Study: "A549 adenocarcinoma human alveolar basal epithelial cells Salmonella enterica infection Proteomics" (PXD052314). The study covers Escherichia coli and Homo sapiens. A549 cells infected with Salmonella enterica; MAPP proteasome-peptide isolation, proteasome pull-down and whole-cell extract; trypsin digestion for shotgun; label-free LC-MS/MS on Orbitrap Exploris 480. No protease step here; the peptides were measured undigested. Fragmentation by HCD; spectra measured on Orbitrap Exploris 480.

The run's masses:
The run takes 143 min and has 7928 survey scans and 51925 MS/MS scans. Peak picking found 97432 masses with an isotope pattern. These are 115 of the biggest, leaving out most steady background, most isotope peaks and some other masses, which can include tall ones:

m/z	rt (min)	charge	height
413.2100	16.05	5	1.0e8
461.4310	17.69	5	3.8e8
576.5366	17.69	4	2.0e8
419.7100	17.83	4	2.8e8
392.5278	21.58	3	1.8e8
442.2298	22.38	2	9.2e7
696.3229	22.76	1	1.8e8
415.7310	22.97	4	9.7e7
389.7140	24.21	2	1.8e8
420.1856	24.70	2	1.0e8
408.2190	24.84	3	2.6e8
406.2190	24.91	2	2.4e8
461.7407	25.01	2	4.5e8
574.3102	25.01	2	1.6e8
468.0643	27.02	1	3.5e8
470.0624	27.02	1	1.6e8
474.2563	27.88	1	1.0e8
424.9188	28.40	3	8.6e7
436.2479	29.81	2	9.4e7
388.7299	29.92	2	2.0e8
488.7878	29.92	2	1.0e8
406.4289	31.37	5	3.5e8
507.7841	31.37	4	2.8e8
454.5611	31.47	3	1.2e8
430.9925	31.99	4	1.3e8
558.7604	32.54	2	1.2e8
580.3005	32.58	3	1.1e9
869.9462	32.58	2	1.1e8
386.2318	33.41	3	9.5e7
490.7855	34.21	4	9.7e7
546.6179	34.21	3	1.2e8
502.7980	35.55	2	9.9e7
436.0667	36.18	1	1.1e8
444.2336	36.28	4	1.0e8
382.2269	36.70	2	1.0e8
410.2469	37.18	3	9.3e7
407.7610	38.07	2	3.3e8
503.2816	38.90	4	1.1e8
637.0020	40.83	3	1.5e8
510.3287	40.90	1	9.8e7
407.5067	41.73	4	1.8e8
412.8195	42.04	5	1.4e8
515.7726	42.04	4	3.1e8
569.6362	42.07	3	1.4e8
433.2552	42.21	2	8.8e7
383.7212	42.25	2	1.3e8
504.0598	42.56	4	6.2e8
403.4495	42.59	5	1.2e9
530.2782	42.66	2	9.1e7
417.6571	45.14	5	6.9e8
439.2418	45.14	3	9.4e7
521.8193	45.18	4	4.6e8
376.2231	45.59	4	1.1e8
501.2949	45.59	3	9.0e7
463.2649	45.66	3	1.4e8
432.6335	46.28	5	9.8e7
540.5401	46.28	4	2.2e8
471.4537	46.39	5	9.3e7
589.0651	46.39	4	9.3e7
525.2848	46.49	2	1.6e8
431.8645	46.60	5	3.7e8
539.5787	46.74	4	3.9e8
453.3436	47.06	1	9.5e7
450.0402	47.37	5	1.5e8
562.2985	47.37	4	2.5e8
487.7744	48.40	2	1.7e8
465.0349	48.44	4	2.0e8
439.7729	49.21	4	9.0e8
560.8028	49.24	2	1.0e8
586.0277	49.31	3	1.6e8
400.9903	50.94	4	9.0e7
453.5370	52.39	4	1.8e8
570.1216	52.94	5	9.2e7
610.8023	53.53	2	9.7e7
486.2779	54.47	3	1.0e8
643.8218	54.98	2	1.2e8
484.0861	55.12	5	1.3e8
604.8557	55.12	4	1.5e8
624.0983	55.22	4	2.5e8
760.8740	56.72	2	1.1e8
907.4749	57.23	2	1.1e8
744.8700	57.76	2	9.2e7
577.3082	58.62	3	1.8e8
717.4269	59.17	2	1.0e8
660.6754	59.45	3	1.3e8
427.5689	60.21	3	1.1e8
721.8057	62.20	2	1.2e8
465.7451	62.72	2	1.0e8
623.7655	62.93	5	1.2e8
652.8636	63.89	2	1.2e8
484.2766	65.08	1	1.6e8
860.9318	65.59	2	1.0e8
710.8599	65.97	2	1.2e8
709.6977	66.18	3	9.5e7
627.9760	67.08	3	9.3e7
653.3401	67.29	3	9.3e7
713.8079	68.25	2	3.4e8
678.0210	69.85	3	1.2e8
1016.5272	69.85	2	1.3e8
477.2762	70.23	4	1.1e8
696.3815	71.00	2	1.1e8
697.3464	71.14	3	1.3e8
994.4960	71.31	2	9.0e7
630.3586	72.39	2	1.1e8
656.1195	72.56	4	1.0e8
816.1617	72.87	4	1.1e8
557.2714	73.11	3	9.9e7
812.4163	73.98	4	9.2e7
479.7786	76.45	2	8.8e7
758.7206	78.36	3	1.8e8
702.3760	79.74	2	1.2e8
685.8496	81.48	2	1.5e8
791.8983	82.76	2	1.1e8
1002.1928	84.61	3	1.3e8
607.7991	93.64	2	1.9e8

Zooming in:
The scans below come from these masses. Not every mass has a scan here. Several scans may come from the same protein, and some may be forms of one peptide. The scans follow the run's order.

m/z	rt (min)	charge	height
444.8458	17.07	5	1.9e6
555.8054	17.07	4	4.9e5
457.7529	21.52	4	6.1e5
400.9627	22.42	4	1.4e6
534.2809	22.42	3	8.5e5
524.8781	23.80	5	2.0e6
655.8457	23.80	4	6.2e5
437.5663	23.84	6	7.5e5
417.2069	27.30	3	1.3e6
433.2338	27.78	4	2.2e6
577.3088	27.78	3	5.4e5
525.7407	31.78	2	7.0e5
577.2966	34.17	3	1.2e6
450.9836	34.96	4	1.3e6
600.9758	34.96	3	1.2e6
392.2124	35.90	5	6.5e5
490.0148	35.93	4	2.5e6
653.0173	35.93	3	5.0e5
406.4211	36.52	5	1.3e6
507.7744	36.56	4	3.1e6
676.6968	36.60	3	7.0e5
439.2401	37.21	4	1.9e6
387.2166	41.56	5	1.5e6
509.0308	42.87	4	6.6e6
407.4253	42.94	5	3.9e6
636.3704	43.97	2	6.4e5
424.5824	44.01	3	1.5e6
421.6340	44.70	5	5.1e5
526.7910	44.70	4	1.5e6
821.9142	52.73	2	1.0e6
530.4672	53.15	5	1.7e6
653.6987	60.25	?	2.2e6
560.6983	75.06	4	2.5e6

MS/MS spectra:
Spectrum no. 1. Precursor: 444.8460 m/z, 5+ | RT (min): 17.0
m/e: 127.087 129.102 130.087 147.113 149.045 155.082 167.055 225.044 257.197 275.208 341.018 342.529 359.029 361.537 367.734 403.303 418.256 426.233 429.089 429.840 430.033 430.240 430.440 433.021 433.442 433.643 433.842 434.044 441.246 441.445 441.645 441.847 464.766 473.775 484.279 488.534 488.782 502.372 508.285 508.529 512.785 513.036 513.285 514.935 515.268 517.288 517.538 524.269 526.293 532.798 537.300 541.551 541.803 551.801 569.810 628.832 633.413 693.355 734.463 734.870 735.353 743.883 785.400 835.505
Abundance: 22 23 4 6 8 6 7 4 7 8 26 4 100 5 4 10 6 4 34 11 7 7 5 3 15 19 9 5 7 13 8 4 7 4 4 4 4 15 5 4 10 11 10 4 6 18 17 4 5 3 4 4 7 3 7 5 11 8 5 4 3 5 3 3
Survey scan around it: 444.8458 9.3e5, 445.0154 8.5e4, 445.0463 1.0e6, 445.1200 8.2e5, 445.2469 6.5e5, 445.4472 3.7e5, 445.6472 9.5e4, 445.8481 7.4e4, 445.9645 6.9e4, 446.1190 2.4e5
Candidates, best first:
  GPDTKRAKLDSSETTMVKKK [99%]
From: SUMO-activating enzyme subunit 1 (SAE1, Q9UBE0)
Labelled peaks: y1 at 147.113; y2 at 275.208; y3 at 403.303; y4 at 502.372; y5 at 633.413; y6 at 734.463; y6(2+) at 367.734; y7 at 835.505; y7(2+) at 418.256; y9(2+) at 526.293; y10(2+) at 569.810; y19(5+) at 433.442; b2 at 155.082; b10(2+) at 541.803; b10(3+) at 361.537; b12(2+) at 628.832; b13(2+) at 693.355; b14(2+) at 743.883; y1-H2O at 129.102; y1-NH3 at 130.087; y2-H2O at 257.197; y8-H2O(2+) at 473.775; y9-H2O(2+) at 517.288; b10-H2O(2+) at 532.798; b14-H2O(2+) at 734.870; b15-H2O(2+) at 785.400; a2 at 127.087; precursor-H2O(5+) at 441.246; precursor-NH3(5+) at 441.445; y19(5+) 13C at 433.643; y19(5+) 13C2 at 433.842; y19(5+) 13C3 at 434.044; precursor-NH3(5+) 13C at 441.645; precursor-NH3(5+) 13C2 at 441.847

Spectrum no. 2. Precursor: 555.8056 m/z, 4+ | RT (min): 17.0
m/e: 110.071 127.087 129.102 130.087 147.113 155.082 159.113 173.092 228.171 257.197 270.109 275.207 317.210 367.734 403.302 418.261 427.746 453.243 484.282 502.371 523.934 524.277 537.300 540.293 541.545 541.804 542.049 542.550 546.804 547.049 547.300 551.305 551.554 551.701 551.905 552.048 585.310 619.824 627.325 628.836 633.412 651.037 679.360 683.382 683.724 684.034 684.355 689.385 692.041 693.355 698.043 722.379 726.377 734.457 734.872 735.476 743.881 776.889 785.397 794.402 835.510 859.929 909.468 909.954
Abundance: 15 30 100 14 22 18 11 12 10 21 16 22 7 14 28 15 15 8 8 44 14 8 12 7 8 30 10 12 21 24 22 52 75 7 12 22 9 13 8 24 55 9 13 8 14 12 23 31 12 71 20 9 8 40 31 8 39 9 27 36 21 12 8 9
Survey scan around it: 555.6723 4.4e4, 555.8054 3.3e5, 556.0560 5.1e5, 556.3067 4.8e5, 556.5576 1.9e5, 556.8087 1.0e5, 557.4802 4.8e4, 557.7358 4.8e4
Same neutral mass as scan 1, at another charge and at about the same time. Recurring here: that scan's y2, y3, y4, y5, y6, y6(2+), y7 and y7(2+).
Candidates, best first:
  GPDTKRAKLDSSETTMVKKK [99%]
From: SUMO-activating enzyme subunit 1 (SAE1, Q9UBE0)
Labelled peaks: y1 at 147.113; y2 at 275.207; y3 at 403.302; y4 at 502.371; y5 at 633.412; y5(2+) at 317.210; y6 at 734.457; y6(2+) at 367.734; y7 at 835.510; y7(2+) at 418.261; y11(2+) at 627.325; y17(3+) at 651.037; y18(3+) at 689.385; b2 at 155.082; b3 at 270.109; b8(2+) at 427.746; b9(2+) at 484.282; b10(2+) at 541.804; b11(2+) at 585.310; b12(2+) at 628.836; b13(2+) at 693.355; b14(2+) at 743.881; b15(2+) at 794.402; b16(2+) at 859.929; b17(2+) at 909.468; b19(3+) at 692.041; y1-H2O at 129.102; y1-NH3 at 130.087; y2-H2O at 257.197; b12-H2O(2+) at 619.824; b13-H2O(2+) at 684.355; b14-H2O(2+) at 734.872; b15-H2O(2+) at 785.397; a2 at 127.087; precursor-H2O(4+) at 551.305; precursor-NH3(4+) at 551.554; internal VK at 228.171

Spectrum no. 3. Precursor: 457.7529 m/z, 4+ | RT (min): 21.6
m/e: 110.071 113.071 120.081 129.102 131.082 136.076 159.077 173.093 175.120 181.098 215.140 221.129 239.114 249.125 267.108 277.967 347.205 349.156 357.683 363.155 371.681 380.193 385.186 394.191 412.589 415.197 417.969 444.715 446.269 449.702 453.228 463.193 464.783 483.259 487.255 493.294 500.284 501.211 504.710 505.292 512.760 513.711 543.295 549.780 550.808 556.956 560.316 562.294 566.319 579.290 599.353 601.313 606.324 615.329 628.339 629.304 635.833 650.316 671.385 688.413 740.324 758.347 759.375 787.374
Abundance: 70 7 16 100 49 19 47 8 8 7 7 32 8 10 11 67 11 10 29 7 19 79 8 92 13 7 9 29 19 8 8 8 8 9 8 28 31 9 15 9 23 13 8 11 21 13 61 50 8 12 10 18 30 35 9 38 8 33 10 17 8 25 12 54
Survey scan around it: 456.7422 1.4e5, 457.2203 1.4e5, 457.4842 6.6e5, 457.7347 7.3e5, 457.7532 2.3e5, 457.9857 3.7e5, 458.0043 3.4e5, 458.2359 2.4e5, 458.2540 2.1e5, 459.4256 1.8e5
Candidates, best first:
  KVSQGVEDGPDTKRAKL [90%]
From: SUMO-activating enzyme subunit 1 (SAE1, Q9UBE0)
Labelled peaks: y8(2+) at 464.783; y9(2+) at 493.294; y10(2+) at 550.808; y11(2+) at 615.329; b5 at 500.284; b6 at 599.353; y11-H2O(2+) at 606.324; b5-NH3 at 483.259

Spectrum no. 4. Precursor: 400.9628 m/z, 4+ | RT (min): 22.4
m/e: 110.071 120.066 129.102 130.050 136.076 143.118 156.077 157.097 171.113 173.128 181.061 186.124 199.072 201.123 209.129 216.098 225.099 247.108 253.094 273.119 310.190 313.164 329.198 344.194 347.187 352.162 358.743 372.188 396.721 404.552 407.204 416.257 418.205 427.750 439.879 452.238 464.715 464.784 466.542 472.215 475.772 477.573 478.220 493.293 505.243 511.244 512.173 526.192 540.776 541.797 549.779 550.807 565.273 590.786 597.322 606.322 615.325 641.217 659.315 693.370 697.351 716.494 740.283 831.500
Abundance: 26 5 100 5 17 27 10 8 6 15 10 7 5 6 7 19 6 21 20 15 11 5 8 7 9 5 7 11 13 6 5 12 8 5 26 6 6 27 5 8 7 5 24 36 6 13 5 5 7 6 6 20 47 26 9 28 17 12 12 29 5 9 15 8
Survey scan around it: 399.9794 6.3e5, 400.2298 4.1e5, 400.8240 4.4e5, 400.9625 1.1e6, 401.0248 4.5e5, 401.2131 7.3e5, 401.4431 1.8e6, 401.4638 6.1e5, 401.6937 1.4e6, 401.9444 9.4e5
Against scan 3, this peptide measures about 227.16 Da lighter. Shared peaks include scan 3's y8(2+), y9(2+), y10(2+) and y11(2+). Moved by the same mass: scan 3's b5 to 273.119 (b3 here), b6 to 372.188 (b4 here).
Candidates, best first:
  SQGVEDGPDTKRAKL [99%]
From: SUMO-activating enzyme subunit 1 (SAE1, Q9UBE0)
Labelled peaks: y6(2+) at 358.743; y7 at 831.500; y7(2+) at 416.257; y8(2+) at 464.784; y8(3+) at 310.190; y9(2+) at 493.293; y9(3+) at 329.198; y10(2+) at 550.807; y11(2+) at 615.325; y13(2+) at 693.370; b2 at 216.098; b3 at 273.119; b4 at 372.188; y10-H2O(2+) at 541.797; y11-H2O(2+) at 606.322; b2-NH3 at 199.072; a4 at 344.194

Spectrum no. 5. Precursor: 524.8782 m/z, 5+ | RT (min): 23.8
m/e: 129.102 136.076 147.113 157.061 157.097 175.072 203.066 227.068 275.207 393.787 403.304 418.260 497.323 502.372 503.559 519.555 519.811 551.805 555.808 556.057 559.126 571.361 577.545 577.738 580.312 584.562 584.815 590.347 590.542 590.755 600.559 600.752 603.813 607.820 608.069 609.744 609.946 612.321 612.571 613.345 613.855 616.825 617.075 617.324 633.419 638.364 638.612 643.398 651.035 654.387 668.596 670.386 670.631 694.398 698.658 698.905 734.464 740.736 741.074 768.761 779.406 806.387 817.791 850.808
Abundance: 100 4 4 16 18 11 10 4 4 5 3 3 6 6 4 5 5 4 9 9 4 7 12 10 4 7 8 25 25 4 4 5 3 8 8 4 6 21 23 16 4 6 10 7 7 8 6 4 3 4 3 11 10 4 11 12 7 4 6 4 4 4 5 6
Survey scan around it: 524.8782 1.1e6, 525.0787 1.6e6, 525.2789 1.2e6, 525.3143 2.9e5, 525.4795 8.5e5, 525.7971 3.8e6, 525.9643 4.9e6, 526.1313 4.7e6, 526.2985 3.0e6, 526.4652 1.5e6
Compared with scan 1, the neutral mass is about 400.16 Da heavier. Recurring here: that scan's y1, y2, y3, y4, y5, y6 and y7(2+).
Candidates, best first:
  GVEDGPDTKRAKLDSSETTMVKKK [90%]
From: SUMO-activating enzyme subunit 1 (SAE1, Q9UBE0)
Labelled peaks: y1 at 147.113; y2 at 275.207; y3 at 403.304; y4 at 502.372; y5 at 633.419; y6 at 734.464; y7(2+) at 418.260; y17(3+) at 651.035; y20(3+) at 740.736; b2 at 157.097; a2 at 129.102; y20(3+) 13C at 741.074

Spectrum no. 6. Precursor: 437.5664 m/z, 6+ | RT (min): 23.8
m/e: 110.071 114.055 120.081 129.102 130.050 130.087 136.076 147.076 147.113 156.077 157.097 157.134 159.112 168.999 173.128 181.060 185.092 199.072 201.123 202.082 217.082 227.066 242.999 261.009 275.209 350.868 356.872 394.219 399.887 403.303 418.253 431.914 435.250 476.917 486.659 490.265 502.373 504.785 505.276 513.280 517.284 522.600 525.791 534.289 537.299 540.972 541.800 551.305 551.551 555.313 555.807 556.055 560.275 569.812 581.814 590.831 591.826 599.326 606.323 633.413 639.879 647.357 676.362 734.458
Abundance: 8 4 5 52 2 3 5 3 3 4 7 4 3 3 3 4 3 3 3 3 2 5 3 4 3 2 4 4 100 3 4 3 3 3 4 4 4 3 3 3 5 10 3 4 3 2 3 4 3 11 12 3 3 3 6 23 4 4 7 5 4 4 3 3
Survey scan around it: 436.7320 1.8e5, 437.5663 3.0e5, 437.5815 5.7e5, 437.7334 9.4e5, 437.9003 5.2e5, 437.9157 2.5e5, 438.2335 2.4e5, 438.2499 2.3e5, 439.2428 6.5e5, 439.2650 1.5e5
The same neutral mass as scan 5, at another charge and at about the same time. Recurring here: scan 5's b2, y1, y2, y3, y4, y5, y6 and y7(2+).
Candidates, best first:
  GVEDGPDTKRAKLDSSETTMVKKK [90%]
From: SUMO-activating enzyme subunit 1 (SAE1, Q9UBE0)
Labelled peaks: y1 at 147.113; y2 at 275.209; y3 at 403.303; y4 at 502.373; y5 at 633.413; y6 at 734.458; y7(2+) at 418.253; y10(2+) at 569.812; b2 at 157.097; y1-NH3 at 130.087; y9-H2O(2+) at 517.284; a2 at 129.102

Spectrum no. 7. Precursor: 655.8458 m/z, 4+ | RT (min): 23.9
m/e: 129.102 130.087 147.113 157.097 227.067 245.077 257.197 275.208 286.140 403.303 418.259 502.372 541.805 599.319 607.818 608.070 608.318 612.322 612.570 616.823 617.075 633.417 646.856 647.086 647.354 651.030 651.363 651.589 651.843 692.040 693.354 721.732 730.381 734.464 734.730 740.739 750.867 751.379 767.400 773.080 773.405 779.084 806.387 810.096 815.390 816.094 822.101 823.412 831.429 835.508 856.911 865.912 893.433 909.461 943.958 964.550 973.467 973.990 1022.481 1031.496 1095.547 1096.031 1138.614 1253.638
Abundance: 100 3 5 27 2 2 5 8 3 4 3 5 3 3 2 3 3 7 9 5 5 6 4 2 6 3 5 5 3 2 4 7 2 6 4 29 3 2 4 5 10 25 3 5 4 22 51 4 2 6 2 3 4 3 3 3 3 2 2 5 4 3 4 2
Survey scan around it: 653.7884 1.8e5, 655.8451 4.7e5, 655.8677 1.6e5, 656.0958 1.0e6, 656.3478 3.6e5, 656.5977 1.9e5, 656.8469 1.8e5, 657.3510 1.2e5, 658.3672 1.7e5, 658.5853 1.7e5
The same neutral mass as scan 5, in a different charge state and at about the same time. Recurring here: scan 5's y1, y2, y3, y4, y5, y6, y7(2+) and y20(3+).
Candidates, best first:
  GVEDGPDTKRAKLDSSETTMVKKK [99%]
From: SUMO-activating enzyme subunit 1 (SAE1, Q9UBE0)
Labelled peaks: y1 at 147.113; y2 at 275.208; y3 at 403.303; y4 at 502.372; y5 at 633.417; y6 at 734.464; y7 at 835.508; y7(2+) at 418.259; y8 at 964.550; y10 at 1138.614; y11 at 1253.638; y19(3+) at 721.732; y20(3+) at 740.739; y21(3+) at 779.084; y22(3+) at 822.101; y22(4+) at 616.823; b2 at 157.097; b3 at 286.140; b17(2+) at 893.433; b18(2+) at 943.958; y1-NH3 at 130.087; y2-H2O at 257.197; a2 at 129.102; precursor-NH3(4+) at 651.589; internal ED-H2O at 227.067; internal ED at 245.077; y22(4+) 13C at 617.075; precursor-NH3(4+) 13C at 651.843

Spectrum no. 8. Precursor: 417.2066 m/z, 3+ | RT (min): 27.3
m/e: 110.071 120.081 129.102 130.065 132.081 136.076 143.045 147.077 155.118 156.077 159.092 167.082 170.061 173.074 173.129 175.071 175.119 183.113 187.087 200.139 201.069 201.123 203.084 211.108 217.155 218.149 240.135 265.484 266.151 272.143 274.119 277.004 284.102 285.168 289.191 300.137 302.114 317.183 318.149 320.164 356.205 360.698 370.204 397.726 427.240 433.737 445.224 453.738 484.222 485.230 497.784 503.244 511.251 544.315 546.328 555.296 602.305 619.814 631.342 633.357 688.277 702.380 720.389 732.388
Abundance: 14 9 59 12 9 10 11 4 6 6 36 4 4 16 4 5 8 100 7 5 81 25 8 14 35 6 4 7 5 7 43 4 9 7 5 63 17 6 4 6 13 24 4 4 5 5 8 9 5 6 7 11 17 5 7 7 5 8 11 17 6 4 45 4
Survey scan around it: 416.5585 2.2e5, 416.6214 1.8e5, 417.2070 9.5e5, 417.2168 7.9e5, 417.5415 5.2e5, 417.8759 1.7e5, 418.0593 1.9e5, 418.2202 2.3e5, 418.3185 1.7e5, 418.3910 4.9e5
Candidates, best first:
  EVDWSSEKAKA [99%]
From: SUMO-activating enzyme subunit 1 (SAE1, Q9UBE0)
Labelled peaks: y2 at 218.149; y3 at 289.191; y5 at 546.328; y6 at 633.357; y6(2+) at 317.183; y7 at 720.389; y7(2+) at 360.698; y8(2+) at 453.738; y9(2+) at 511.251; y2-H2O at 200.139; y7-H2O at 702.380; y8-NH3(2+) at 445.224; b2-H2O at 211.108; a2 at 201.123; immonium W at 159.092

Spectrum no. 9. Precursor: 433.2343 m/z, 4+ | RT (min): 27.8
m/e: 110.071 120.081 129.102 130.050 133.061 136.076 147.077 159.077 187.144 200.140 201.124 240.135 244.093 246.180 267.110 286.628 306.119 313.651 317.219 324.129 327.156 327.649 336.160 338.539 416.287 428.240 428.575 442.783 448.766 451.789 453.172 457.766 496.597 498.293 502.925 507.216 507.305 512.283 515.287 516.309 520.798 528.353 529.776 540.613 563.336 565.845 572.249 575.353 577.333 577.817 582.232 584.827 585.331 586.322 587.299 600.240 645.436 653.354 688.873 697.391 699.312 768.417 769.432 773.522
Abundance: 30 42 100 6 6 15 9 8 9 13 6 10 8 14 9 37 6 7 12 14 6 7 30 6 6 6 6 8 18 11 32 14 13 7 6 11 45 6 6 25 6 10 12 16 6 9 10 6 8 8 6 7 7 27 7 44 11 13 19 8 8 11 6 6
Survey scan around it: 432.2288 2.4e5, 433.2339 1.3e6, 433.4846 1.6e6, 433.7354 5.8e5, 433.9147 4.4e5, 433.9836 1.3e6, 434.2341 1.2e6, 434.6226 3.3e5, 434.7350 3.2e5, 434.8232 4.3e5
Candidates, best first:
  GEHEFVEEKTKVAKV [99%]
From: SUMO-activating enzyme subunit 1 (SAE1, Q9UBE0)
Labelled peaks: y2 at 246.180; y3 at 317.219; y4 at 416.287; y6 at 645.436; y7 at 773.522; y8(2+) at 451.789; y9(2+) at 516.309; y10(2+) at 565.845; y13(3+) at 515.287; b3 at 324.129; b4 at 453.172; b5 at 600.240; b6 at 699.312; y8-H2O(2+) at 442.783; y9-H2O(2+) at 507.305; b3-H2O at 306.119; b5-H2O at 582.232; a2 at 159.077; a5 at 572.249; immonium H at 110.071; immonium F at 120.081

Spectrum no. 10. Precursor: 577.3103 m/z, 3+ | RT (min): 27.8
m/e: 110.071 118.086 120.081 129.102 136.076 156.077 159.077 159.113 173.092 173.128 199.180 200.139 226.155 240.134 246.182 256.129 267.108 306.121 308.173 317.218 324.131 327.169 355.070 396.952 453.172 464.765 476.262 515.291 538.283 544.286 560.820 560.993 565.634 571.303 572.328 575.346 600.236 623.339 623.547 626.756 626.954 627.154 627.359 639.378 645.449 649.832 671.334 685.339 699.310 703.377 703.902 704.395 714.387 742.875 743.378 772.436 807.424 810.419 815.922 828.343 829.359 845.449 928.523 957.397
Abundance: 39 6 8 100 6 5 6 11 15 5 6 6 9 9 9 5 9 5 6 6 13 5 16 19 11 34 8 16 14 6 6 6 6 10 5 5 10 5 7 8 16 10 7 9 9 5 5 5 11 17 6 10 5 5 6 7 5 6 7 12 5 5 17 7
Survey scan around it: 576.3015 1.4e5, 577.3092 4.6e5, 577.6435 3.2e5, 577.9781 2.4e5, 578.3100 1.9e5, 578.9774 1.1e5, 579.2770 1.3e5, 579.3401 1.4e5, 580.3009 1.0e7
The same neutral mass as scan 9, in a different charge state and at about the same time. The peaks in common include scan 9's b3, b4, b5, b6, y2, y3 and y13(3+).
Candidates, best first:
  GEHEFVEEKTKVAKV [99%]
From: SUMO-activating enzyme subunit 1 (SAE1, Q9UBE0)
Labelled peaks: y1 at 118.086; y2 at 246.182; y3 at 317.218; y3(2+) at 159.113; y11(2+) at 639.378; y12(2+) at 703.902; y13(2+) at 772.436; y13(3+) at 515.291; b3 at 324.131; b4 at 453.172; b5 at 600.236; b6 at 699.310; b7 at 828.343; b8 at 957.397; b13(2+) at 742.875; b3-H2O at 306.121; a2 at 159.077; precursor-H2O(3+) at 571.303; immonium H at 110.071; immonium F at 120.081; b13(2+) 13C at 743.378

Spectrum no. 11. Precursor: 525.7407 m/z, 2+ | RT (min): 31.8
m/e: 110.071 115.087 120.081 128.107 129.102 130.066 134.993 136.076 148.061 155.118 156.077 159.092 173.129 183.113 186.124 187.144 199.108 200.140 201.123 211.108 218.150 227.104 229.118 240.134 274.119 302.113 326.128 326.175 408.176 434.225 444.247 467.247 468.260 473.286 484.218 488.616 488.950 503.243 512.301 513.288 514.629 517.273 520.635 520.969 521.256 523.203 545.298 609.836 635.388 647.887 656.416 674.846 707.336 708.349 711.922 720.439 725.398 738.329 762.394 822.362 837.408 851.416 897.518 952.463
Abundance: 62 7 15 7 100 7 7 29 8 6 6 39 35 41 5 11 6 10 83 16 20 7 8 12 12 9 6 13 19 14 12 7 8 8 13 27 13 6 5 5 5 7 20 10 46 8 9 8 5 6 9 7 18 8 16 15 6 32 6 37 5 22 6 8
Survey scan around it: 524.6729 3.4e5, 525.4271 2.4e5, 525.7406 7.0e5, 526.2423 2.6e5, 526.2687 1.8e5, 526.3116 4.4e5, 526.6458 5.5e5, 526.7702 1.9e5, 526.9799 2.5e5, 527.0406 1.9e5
Relative to scan 8, this peptide measures about 199.13 Da lighter. Shared peaks include that scan's y2. Shifted by that mass: that scan's y6 to 434.225 (y4 here), y7 to 521.256 (y5 here).
Candidates, best first:
  EVDWSSEKA [99%]
From: SUMO-activating enzyme subunit 1 (SAE1, Q9UBE0)
Labelled peaks: y2 at 218.150; y4 at 434.225; y5 at 521.256; y6 at 707.336; y7 at 822.362; b2 at 229.118; y2-H2O at 200.140; y5-H2O at 503.243; b2-H2O at 211.108; a2 at 201.123; immonium W at 159.092
Probable second peptide in the scan: VTISKDPYE (2+), giving y1 at 148.061; y3 at 408.176; y4 at 523.203; y6 at 738.329; y7 at 851.416; y8 at 952.463

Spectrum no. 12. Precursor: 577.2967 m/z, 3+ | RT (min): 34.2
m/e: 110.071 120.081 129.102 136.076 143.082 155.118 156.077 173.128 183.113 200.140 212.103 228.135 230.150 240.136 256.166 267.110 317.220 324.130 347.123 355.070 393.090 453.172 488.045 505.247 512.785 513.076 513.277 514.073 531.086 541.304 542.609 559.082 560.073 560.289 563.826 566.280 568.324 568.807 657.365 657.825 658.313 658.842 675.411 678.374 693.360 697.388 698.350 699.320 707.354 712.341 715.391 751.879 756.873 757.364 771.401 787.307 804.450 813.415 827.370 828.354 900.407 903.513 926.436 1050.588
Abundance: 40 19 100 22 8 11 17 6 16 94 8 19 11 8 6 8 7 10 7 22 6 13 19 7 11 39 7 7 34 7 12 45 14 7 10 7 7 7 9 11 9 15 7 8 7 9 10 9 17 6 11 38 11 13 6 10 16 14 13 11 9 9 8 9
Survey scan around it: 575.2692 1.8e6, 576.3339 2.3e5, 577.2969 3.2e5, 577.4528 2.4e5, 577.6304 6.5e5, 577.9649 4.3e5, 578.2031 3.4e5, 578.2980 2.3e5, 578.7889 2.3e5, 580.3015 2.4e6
Candidates, best first:
  NLGEHEFVEEKTKVA [98%]
From: SUMO-activating enzyme subunit 1 (SAE1, Q9UBE0)
Labelled peaks: y3 at 317.220; y6 at 675.411; y7 at 804.450; y8 at 903.513; y9 at 1050.588; y11(2+) at 658.842; y13(2+) at 751.879; b2 at 228.135; b7 at 827.370; b8 at 926.436; a2 at 200.140; internal GEH at 324.130; internal GEHE at 453.172; immonium H at 110.071; immonium F at 120.081

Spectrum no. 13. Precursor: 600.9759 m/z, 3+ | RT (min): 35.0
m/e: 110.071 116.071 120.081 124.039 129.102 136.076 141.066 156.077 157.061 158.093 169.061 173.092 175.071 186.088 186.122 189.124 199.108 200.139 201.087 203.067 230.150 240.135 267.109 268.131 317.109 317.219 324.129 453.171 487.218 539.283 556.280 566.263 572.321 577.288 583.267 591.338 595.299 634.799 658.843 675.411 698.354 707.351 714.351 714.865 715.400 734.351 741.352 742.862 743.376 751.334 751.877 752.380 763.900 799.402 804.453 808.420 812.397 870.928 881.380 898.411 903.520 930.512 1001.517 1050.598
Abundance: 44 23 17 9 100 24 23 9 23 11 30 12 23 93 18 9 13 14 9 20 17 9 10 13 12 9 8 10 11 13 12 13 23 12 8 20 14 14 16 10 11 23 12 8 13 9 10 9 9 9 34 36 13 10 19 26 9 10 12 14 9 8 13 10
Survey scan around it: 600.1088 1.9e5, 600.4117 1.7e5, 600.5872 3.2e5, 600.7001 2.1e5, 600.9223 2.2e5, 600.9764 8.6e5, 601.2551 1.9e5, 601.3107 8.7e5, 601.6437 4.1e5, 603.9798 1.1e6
Against scan 12, this peptide measures about 71.04 Da heavier. The peaks in common include scan 12's y3, y6, y7, y8, y9, y11(2+) and y13(2+). Shifted by that mass: that scan's b7 to 898.411 (b8 here).
Candidates, best first:
  ANLGEHEFVEEKTKVA [99%]
From: SUMO-activating enzyme subunit 1 (SAE1, Q9UBE0)
Labelled peaks: y2 at 189.124; y3 at 317.219; y6 at 675.411; y7 at 804.453; y8 at 903.520; y9 at 1050.598; y11(2+) at 658.843; y13(2+) at 751.877; y14(2+) at 808.420; y14(3+) at 539.283; b2 at 186.088; b7 at 751.334; b8 at 898.411; b13(2+) at 742.862; y12-H2O(2+) at 714.351; y12-NH3(2+) at 714.865; y13-NH3(2+) at 743.376; y14-H2O(2+) at 799.402; b2-NH3 at 169.061; b8-NH3 at 881.380; b13-NH3(2+) at 734.351; a2 at 158.093; precursor-NH3(3+) at 595.299; internal GEH at 324.129; internal GEHE at 453.171; immonium H at 110.071; immonium F at 120.081; y13(2+) 13C at 752.380

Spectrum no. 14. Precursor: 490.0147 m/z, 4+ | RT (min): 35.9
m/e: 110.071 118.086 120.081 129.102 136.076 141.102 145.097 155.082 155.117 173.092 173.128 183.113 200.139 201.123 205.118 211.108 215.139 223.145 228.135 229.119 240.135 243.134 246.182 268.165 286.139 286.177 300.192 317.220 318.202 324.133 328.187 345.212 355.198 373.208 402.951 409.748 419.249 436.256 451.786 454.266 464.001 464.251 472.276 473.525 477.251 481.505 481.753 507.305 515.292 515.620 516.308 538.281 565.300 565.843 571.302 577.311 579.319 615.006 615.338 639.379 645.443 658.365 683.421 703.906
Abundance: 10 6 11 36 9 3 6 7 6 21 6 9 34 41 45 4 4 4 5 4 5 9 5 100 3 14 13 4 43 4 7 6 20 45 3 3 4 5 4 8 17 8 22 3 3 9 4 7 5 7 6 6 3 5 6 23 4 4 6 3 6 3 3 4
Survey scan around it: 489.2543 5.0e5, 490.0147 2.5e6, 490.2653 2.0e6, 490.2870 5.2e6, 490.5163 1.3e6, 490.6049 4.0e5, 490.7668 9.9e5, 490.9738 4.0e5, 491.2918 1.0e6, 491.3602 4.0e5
Relative to scan 10, this peptide measures about 227.12 Da heavier. Recurring here: scan 10's y1, y2, y3, y11(2+), y12(2+) and y13(3+).
Candidates, best first:
  NLGEHEFVEEKTKVAKV [99%]
From: SUMO-activating enzyme subunit 1 (SAE1, Q9UBE0)
Labelled peaks: y1 at 118.086; y2 at 246.182; y3 at 317.220; y8(2+) at 451.786; y9(2+) at 516.308; y10(2+) at 565.843; y11(2+) at 639.379; y12(2+) at 703.906; y13(3+) at 515.292; y15(3+) at 577.311; y16(3+) at 615.006; b2 at 228.135; b15(3+) at 571.302; y3-NH3 at 300.192; y9-H2O(2+) at 507.305; b2-NH3 at 211.108; a2 at 200.139; internal GEH at 324.133; immonium H at 110.071; immonium F at 120.081; y16(3+) 13C at 615.338

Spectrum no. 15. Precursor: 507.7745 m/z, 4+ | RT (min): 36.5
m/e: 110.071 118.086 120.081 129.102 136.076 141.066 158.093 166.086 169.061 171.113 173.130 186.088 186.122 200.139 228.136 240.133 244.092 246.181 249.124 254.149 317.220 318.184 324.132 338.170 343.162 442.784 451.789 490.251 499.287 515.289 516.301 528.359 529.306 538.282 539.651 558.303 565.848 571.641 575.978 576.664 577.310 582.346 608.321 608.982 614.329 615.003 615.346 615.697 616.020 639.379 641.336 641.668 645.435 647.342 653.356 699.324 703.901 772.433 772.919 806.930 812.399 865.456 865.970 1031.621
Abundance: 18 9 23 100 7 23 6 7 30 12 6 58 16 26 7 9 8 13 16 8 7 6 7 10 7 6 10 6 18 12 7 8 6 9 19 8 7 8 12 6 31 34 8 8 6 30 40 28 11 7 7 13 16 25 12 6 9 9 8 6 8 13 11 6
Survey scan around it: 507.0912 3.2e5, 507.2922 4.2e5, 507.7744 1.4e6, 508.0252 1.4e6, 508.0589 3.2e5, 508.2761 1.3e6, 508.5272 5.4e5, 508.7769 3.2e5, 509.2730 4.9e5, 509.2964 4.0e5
Relative to scan 14, the neutral mass is about 71.04 Da heavier. The peaks in common include scan 14's y3, y8(2+), y10(2+), y11(2+), y12(2+), y13(3+), y15(3+) and y16(3+).
Candidates, best first:
  ANLGEHEFVEEKTKVAKV [99%]
From: SUMO-activating enzyme subunit 1 (SAE1, Q9UBE0)
Labelled peaks: y1 at 118.086; y2 at 246.181; y3 at 317.220; y6 at 645.435; y8(2+) at 451.789; y9 at 1031.621; y10(2+) at 565.848; y11(2+) at 639.379; y12(2+) at 703.901; y13(2+) at 772.433; y13(3+) at 515.289; y14(3+) at 558.303; y15(2+) at 865.456; y15(3+) at 577.310; y16(3+) at 615.003; b2 at 186.088; y8-H2O(2+) at 442.784; b2-NH3 at 169.061; a2 at 158.093; internal GEH at 324.132; immonium H at 110.071; immonium F at 120.081

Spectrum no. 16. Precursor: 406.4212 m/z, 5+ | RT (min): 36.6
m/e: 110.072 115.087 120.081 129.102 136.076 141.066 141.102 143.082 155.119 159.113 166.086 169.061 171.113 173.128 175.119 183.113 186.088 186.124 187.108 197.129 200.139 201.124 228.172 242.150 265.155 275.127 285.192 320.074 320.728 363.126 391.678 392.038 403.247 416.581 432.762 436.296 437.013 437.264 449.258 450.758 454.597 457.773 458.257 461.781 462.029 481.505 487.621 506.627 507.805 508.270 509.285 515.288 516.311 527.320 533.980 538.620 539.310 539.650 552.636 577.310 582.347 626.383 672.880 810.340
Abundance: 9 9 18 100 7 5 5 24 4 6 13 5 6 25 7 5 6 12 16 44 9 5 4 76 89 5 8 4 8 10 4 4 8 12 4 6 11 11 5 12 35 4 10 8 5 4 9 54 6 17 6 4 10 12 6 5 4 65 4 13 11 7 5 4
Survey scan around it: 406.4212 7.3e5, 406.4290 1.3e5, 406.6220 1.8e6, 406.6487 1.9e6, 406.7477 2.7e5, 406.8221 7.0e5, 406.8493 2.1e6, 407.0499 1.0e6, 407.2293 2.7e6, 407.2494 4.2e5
Same neutral mass as scan 15, in a different charge state and at about the same time. The peaks in common include scan 15's b2, y13(3+) and y15(3+).
Candidates, best first:
  ANLGEHEFVEEKTKVAKV [90%]
From: SUMO-activating enzyme subunit 1 (SAE1, Q9UBE0)
Labelled peaks: y3(2+) at 159.113; y9(2+) at 516.311; y13(3+) at 515.288; y15(3+) at 577.310; b2 at 186.088; y2-H2O at 228.172; b2-NH3 at 169.061; immonium H at 110.072; immonium F at 120.081

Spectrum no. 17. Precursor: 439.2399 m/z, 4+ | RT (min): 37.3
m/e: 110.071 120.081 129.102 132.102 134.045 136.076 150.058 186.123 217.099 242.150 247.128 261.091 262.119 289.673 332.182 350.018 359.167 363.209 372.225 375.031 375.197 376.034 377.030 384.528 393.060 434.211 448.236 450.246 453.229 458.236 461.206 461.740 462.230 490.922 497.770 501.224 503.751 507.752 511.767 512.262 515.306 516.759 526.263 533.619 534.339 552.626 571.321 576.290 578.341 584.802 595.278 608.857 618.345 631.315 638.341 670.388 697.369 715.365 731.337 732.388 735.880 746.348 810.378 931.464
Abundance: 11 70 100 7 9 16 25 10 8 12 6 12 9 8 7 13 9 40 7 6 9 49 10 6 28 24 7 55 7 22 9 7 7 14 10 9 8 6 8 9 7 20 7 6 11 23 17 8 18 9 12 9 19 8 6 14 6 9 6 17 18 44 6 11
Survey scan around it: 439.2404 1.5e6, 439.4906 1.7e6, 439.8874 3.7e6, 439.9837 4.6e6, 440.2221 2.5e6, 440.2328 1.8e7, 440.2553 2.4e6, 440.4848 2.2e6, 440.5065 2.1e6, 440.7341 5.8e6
Candidates, best first:
  SRDVIVKVDQICHKN [90%]
From: SUMO-activating enzyme subunit 1 (SAE1, Q9UBE0)
Labelled peaks: y4 at 501.224; b3 at 359.167; b4 at 458.236; b5 at 571.321; b6 at 670.388; immonium H at 110.071

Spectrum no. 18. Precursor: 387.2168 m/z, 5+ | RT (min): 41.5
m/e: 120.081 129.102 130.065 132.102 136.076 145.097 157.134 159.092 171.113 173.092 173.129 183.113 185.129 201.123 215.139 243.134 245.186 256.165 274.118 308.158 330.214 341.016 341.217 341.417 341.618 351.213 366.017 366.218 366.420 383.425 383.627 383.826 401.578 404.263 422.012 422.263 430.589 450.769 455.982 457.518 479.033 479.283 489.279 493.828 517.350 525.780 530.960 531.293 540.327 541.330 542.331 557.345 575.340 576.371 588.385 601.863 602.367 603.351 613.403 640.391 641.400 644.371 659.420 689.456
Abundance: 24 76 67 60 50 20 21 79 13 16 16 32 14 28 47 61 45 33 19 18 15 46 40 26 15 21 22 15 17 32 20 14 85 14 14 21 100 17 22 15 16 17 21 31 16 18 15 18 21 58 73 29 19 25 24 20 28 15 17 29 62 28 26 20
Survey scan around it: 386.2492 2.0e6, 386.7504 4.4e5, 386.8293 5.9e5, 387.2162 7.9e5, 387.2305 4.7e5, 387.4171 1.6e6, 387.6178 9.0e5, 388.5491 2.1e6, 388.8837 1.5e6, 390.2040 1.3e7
Candidates, best first:
  LEVDWSSEKAKAALKRT [99%]
From: SUMO-activating enzyme subunit 1 (SAE1, Q9UBE0)
Labelled peaks: y3 at 404.263; y4 at 517.350; y5 at 588.385; y6 at 659.420; y6(2+) at 330.214; y9(2+) at 493.828; y11(2+) at 601.863; y11(3+) at 401.578; y12(3+) at 430.589; y14(3+) at 530.960; b2 at 243.134; a2 at 215.139; internal AAL at 256.165; immonium W at 159.092; y14(3+) 13C at 531.293; y11(2+) 13C at 602.367

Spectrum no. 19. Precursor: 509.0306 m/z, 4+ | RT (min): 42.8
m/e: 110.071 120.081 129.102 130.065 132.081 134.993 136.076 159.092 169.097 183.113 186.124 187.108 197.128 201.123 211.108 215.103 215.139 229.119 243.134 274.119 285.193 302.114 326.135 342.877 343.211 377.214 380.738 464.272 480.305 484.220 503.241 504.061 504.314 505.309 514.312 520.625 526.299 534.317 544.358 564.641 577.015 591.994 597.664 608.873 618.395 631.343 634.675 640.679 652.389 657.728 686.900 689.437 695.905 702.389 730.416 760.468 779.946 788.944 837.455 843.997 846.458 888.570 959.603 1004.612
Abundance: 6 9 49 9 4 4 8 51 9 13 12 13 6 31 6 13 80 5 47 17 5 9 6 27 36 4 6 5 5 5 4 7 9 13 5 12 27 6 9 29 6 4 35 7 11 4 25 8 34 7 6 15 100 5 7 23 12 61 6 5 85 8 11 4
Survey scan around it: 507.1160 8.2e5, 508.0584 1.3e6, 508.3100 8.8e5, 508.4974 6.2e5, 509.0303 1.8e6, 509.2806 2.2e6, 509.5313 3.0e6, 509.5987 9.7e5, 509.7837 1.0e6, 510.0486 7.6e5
Compared with scan 18, this peptide measures about 101.05 Da heavier. The peaks in common include scan 18's b2. Moved by the same mass, divided by the ion's charge: that scan's y3 to 505.309 (y4 here), y4 to 618.395 (y5 here), y5 to 689.437 (y6 here), y6 to 760.468 (y7 here), y6(2+) to 380.738 (y7(2+) here).
Candidates, best first:
  LEVDWSSEKAKAALKRTT [99%]
From: SUMO-activating enzyme subunit 1 (SAE1, Q9UBE0)
Labelled peaks: y3 at 377.214; y4 at 505.309; y5 at 618.395; y6 at 689.437; y7 at 760.468; y7(2+) at 380.738; y8 at 888.570; y9 at 959.603; y9(2+) at 480.305; y11(2+) at 608.873; y12(2+) at 652.389; y13(2+) at 695.905; y13(3+) at 464.272; y14(2+) at 788.944; y14(3+) at 526.299; y15(2+) at 846.458; y15(3+) at 564.641; y16(3+) at 597.664; y17(3+) at 640.679; b2 at 243.134; y13-H2O(2+) at 686.900; y14-H2O(2+) at 779.946; y15-H2O(2+) at 837.455; a2 at 215.139; internal VD-CO at 187.108; internal EV-CO at 201.123; internal EV-H2O at 211.108; internal VD at 215.103; internal EV at 229.119; internal WS at 274.119; internal DW at 302.114; immonium W at 159.092

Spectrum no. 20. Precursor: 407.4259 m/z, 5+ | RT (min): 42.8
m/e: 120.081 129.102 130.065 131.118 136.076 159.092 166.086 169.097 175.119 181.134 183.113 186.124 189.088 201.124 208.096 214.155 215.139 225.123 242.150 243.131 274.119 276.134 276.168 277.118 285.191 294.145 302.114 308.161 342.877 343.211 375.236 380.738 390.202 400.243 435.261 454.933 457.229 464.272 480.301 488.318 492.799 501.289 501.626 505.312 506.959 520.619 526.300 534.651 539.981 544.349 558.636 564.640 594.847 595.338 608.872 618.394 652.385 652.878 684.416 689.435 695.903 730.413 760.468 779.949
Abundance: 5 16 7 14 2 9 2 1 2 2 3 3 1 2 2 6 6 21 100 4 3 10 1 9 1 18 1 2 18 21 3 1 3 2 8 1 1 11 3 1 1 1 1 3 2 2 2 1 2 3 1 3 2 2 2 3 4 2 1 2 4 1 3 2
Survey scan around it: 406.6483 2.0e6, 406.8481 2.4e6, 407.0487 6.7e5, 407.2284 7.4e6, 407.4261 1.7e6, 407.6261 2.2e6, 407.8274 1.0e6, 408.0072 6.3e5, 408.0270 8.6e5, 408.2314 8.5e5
Same neutral mass as scan 19, in a different charge state and at about the same time. The peaks in common include that scan's y7(2+), y9(2+), y11(2+), y12(2+), y13(2+), y13(3+), y14(3+) and y15(3+).
Candidates, best first:
  LEVDWSSEKAKAALKRTT [99%]
From: SUMO-activating enzyme subunit 1 (SAE1, Q9UBE0)
Labelled peaks: y4 at 505.312; y5 at 618.394; y6 at 689.435; y7 at 760.468; y7(2+) at 380.738; y9(2+) at 480.301; y10(2+) at 544.349; y11(2+) at 608.872; y12(2+) at 652.385; y12(3+) at 435.261; y13(2+) at 695.903; y13(3+) at 464.272; y14(3+) at 526.300; y15(3+) at 564.640; b2 at 243.131; b4 at 457.229; b2-H2O at 225.123; a2 at 215.139; immonium W at 159.092

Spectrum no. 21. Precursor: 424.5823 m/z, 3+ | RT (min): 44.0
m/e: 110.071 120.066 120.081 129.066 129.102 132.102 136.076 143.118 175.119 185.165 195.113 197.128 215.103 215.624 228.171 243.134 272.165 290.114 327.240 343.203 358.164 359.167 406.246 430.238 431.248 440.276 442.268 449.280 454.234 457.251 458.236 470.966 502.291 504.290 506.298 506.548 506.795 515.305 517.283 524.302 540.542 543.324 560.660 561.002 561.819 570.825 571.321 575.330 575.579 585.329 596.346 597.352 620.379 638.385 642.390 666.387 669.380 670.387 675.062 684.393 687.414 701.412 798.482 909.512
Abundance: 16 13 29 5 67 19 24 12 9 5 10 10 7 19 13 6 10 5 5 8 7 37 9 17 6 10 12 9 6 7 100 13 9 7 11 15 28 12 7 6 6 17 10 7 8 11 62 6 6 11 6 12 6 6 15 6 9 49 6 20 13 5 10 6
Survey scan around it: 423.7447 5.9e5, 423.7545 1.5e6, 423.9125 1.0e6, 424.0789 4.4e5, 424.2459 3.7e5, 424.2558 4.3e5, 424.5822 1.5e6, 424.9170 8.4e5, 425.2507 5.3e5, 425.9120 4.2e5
Against scan 17, this peptide measures about 482.21 Da lighter. The peaks in common include that scan's b3, b4, b5 and b6.
Candidates, best first:
  SRDVIVKVDQI [99%]
From: SUMO-activating enzyme subunit 1 (SAE1, Q9UBE0)
Labelled peaks: y1 at 132.102; y6 at 701.412; b3 at 359.167; b4 at 458.236; b5 at 571.321; b6 at 670.387; b7 at 798.482; b8(2+) at 449.280; b9(2+) at 506.795; b10(2+) at 570.825; y2-NH3 at 243.134; y3-NH3 at 358.164; y5-NH3 at 585.329; y6-NH3 at 684.393; b8-H2O(2+) at 440.276; b10-H2O(2+) at 561.819; a4 at 430.238; a5 at 543.324; a6 at 642.390; internal DV at 215.103; internal VK at 228.171; internal VKV at 327.240; internal VKVD at 442.268

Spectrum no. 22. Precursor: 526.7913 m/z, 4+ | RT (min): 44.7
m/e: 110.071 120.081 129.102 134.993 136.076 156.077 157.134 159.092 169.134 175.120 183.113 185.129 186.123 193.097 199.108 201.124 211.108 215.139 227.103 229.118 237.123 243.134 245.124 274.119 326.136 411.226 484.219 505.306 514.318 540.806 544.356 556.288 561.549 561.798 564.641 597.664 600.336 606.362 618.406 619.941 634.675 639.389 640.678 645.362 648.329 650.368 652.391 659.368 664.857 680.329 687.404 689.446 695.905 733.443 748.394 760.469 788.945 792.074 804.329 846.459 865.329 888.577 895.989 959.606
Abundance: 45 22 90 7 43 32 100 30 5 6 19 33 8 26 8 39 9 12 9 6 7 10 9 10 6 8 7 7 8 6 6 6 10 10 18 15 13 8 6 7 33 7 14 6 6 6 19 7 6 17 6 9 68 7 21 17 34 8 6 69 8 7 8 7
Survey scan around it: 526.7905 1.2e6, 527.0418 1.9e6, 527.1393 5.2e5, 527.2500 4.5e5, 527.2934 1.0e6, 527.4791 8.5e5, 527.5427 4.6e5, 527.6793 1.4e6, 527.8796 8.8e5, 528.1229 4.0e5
Relative to scan 19, the neutral mass is about 71.04 Da heavier. Shared peaks include that scan's y9, y12(2+), y13(2+), y14(2+), y15(2+), y15(3+), y16(3+) and y17(3+).
Candidates, best first:
  ALEVDWSSEKAKAALKRTT [99%]
From: SUMO-activating enzyme subunit 1 (SAE1, Q9UBE0)
Labelled peaks: y4 at 505.306; y7 at 760.469; y9 at 959.606; y10(2+) at 544.356; y12(2+) at 652.391; y13(2+) at 695.905; y14(2+) at 788.945; y15(2+) at 846.459; y15(3+) at 564.641; y16(2+) at 895.989; y16(3+) at 597.664; y17(3+) at 640.678; b2 at 185.129; a2 at 157.134; internal EV-CO at 201.124; internal EV-H2O at 211.108; internal LE-CO at 215.139; internal EV at 229.118; internal LE at 243.134; internal WS at 274.119; immonium W at 159.092

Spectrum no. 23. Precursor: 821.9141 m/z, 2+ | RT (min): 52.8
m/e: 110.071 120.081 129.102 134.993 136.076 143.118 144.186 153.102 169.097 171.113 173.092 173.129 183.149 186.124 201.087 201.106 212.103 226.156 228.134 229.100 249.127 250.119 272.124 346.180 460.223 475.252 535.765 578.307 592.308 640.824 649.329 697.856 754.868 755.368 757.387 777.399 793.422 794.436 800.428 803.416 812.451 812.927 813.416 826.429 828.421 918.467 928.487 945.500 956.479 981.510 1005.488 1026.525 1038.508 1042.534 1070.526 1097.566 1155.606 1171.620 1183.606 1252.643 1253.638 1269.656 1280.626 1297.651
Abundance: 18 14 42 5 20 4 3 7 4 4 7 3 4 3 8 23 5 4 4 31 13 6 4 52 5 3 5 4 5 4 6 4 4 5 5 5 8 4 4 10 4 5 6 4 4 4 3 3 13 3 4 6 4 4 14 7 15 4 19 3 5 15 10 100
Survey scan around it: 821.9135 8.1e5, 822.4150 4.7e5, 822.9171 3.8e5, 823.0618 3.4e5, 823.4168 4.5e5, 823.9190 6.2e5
Candidates, best first:
  AEASLERAQNLNPMV [99%]
From: SUMO-activating enzyme subunit 1 (SAE1, Q9UBE0)
Labelled peaks: y2 at 249.127; y3 at 346.180; y4 at 460.223; b2 at 201.087; b3 at 272.124; b7 at 757.387; b8 at 828.421; b9 at 956.479; b10 at 1070.526; b10(2+) at 535.765; b11 at 1183.606; b11(2+) at 592.308; b12 at 1297.651; b12(2+) at 649.329; b13(2+) at 697.856; b12-NH3 at 1280.626; b14-NH3(2+) at 754.868; a2 at 173.092; a8 at 800.428; a9 at 928.487; a10 at 1042.534; a11 at 1155.606; a12 at 1269.656; internal PM-CO at 201.106; internal NP at 212.103; internal NL at 228.134; internal PM at 229.100; b14-NH3(2+) 13C at 755.368

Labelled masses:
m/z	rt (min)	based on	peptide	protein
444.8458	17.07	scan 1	GPDTKRAKLDSSETTMVKKK	SAE1
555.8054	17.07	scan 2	GPDTKRAKLDSSETTMVKKK	SAE1
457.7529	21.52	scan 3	KVSQGVEDGPDTKRAKL	SAE1
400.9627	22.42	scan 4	SQGVEDGPDTKRAKL	SAE1
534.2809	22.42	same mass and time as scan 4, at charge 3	SQGVEDGPDTKRAKL	SAE1
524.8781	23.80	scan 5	GVEDGPDTKRAKLDSSETTMVKKK	SAE1
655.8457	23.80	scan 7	GVEDGPDTKRAKLDSSETTMVKKK	SAE1
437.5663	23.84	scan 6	GVEDGPDTKRAKLDSSETTMVKKK	SAE1
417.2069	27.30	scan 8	EVDWSSEKAKA	SAE1
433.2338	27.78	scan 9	GEHEFVEEKTKVAKV	SAE1
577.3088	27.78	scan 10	GEHEFVEEKTKVAKV	SAE1
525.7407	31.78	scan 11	EVDWSSEKA	SAE1
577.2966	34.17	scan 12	NLGEHEFVEEKTKVA	SAE1
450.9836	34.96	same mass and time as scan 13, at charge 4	ANLGEHEFVEEKTKVA	SAE1
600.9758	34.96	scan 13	ANLGEHEFVEEKTKVA	SAE1
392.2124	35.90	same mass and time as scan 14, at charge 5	NLGEHEFVEEKTKVAKV	SAE1
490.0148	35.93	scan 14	NLGEHEFVEEKTKVAKV	SAE1
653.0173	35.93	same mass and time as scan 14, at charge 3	NLGEHEFVEEKTKVAKV	SAE1
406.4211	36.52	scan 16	ANLGEHEFVEEKTKVAKV	SAE1
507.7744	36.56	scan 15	ANLGEHEFVEEKTKVAKV	SAE1
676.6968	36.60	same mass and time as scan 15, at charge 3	ANLGEHEFVEEKTKVAKV	SAE1
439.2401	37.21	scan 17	SRDVIVKVDQICHKN	SAE1
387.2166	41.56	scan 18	LEVDWSSEKAKAALKRT	SAE1
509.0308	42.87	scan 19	LEVDWSSEKAKAALKRTT	SAE1
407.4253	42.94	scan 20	LEVDWSSEKAKAALKRTT	SAE1
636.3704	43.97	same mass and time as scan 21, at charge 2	SRDVIVKVDQI	SAE1
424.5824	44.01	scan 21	SRDVIVKVDQI	SAE1
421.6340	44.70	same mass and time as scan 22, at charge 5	ALEVDWSSEKAKAALKRTT	SAE1
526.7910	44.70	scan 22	ALEVDWSSEKAKAALKRTT	SAE1
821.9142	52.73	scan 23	AEASLERAQNLNPMV	SAE1
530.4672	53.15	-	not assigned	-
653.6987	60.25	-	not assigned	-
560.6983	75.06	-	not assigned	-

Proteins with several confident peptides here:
- Scans 1, 2, 3, 4, 5, 6, 7, 8, 9, 10, 11, 12, 13, 14, 15, 16, 17, 18, 19, 20, 21, 22 and 23: 17 peptides of SUMO-activating enzyme subunit 1 (SAE1, Q9UBE0). These scans cover residues 92-106, 135-149, 167-210 and 219-237 of its 346 residues.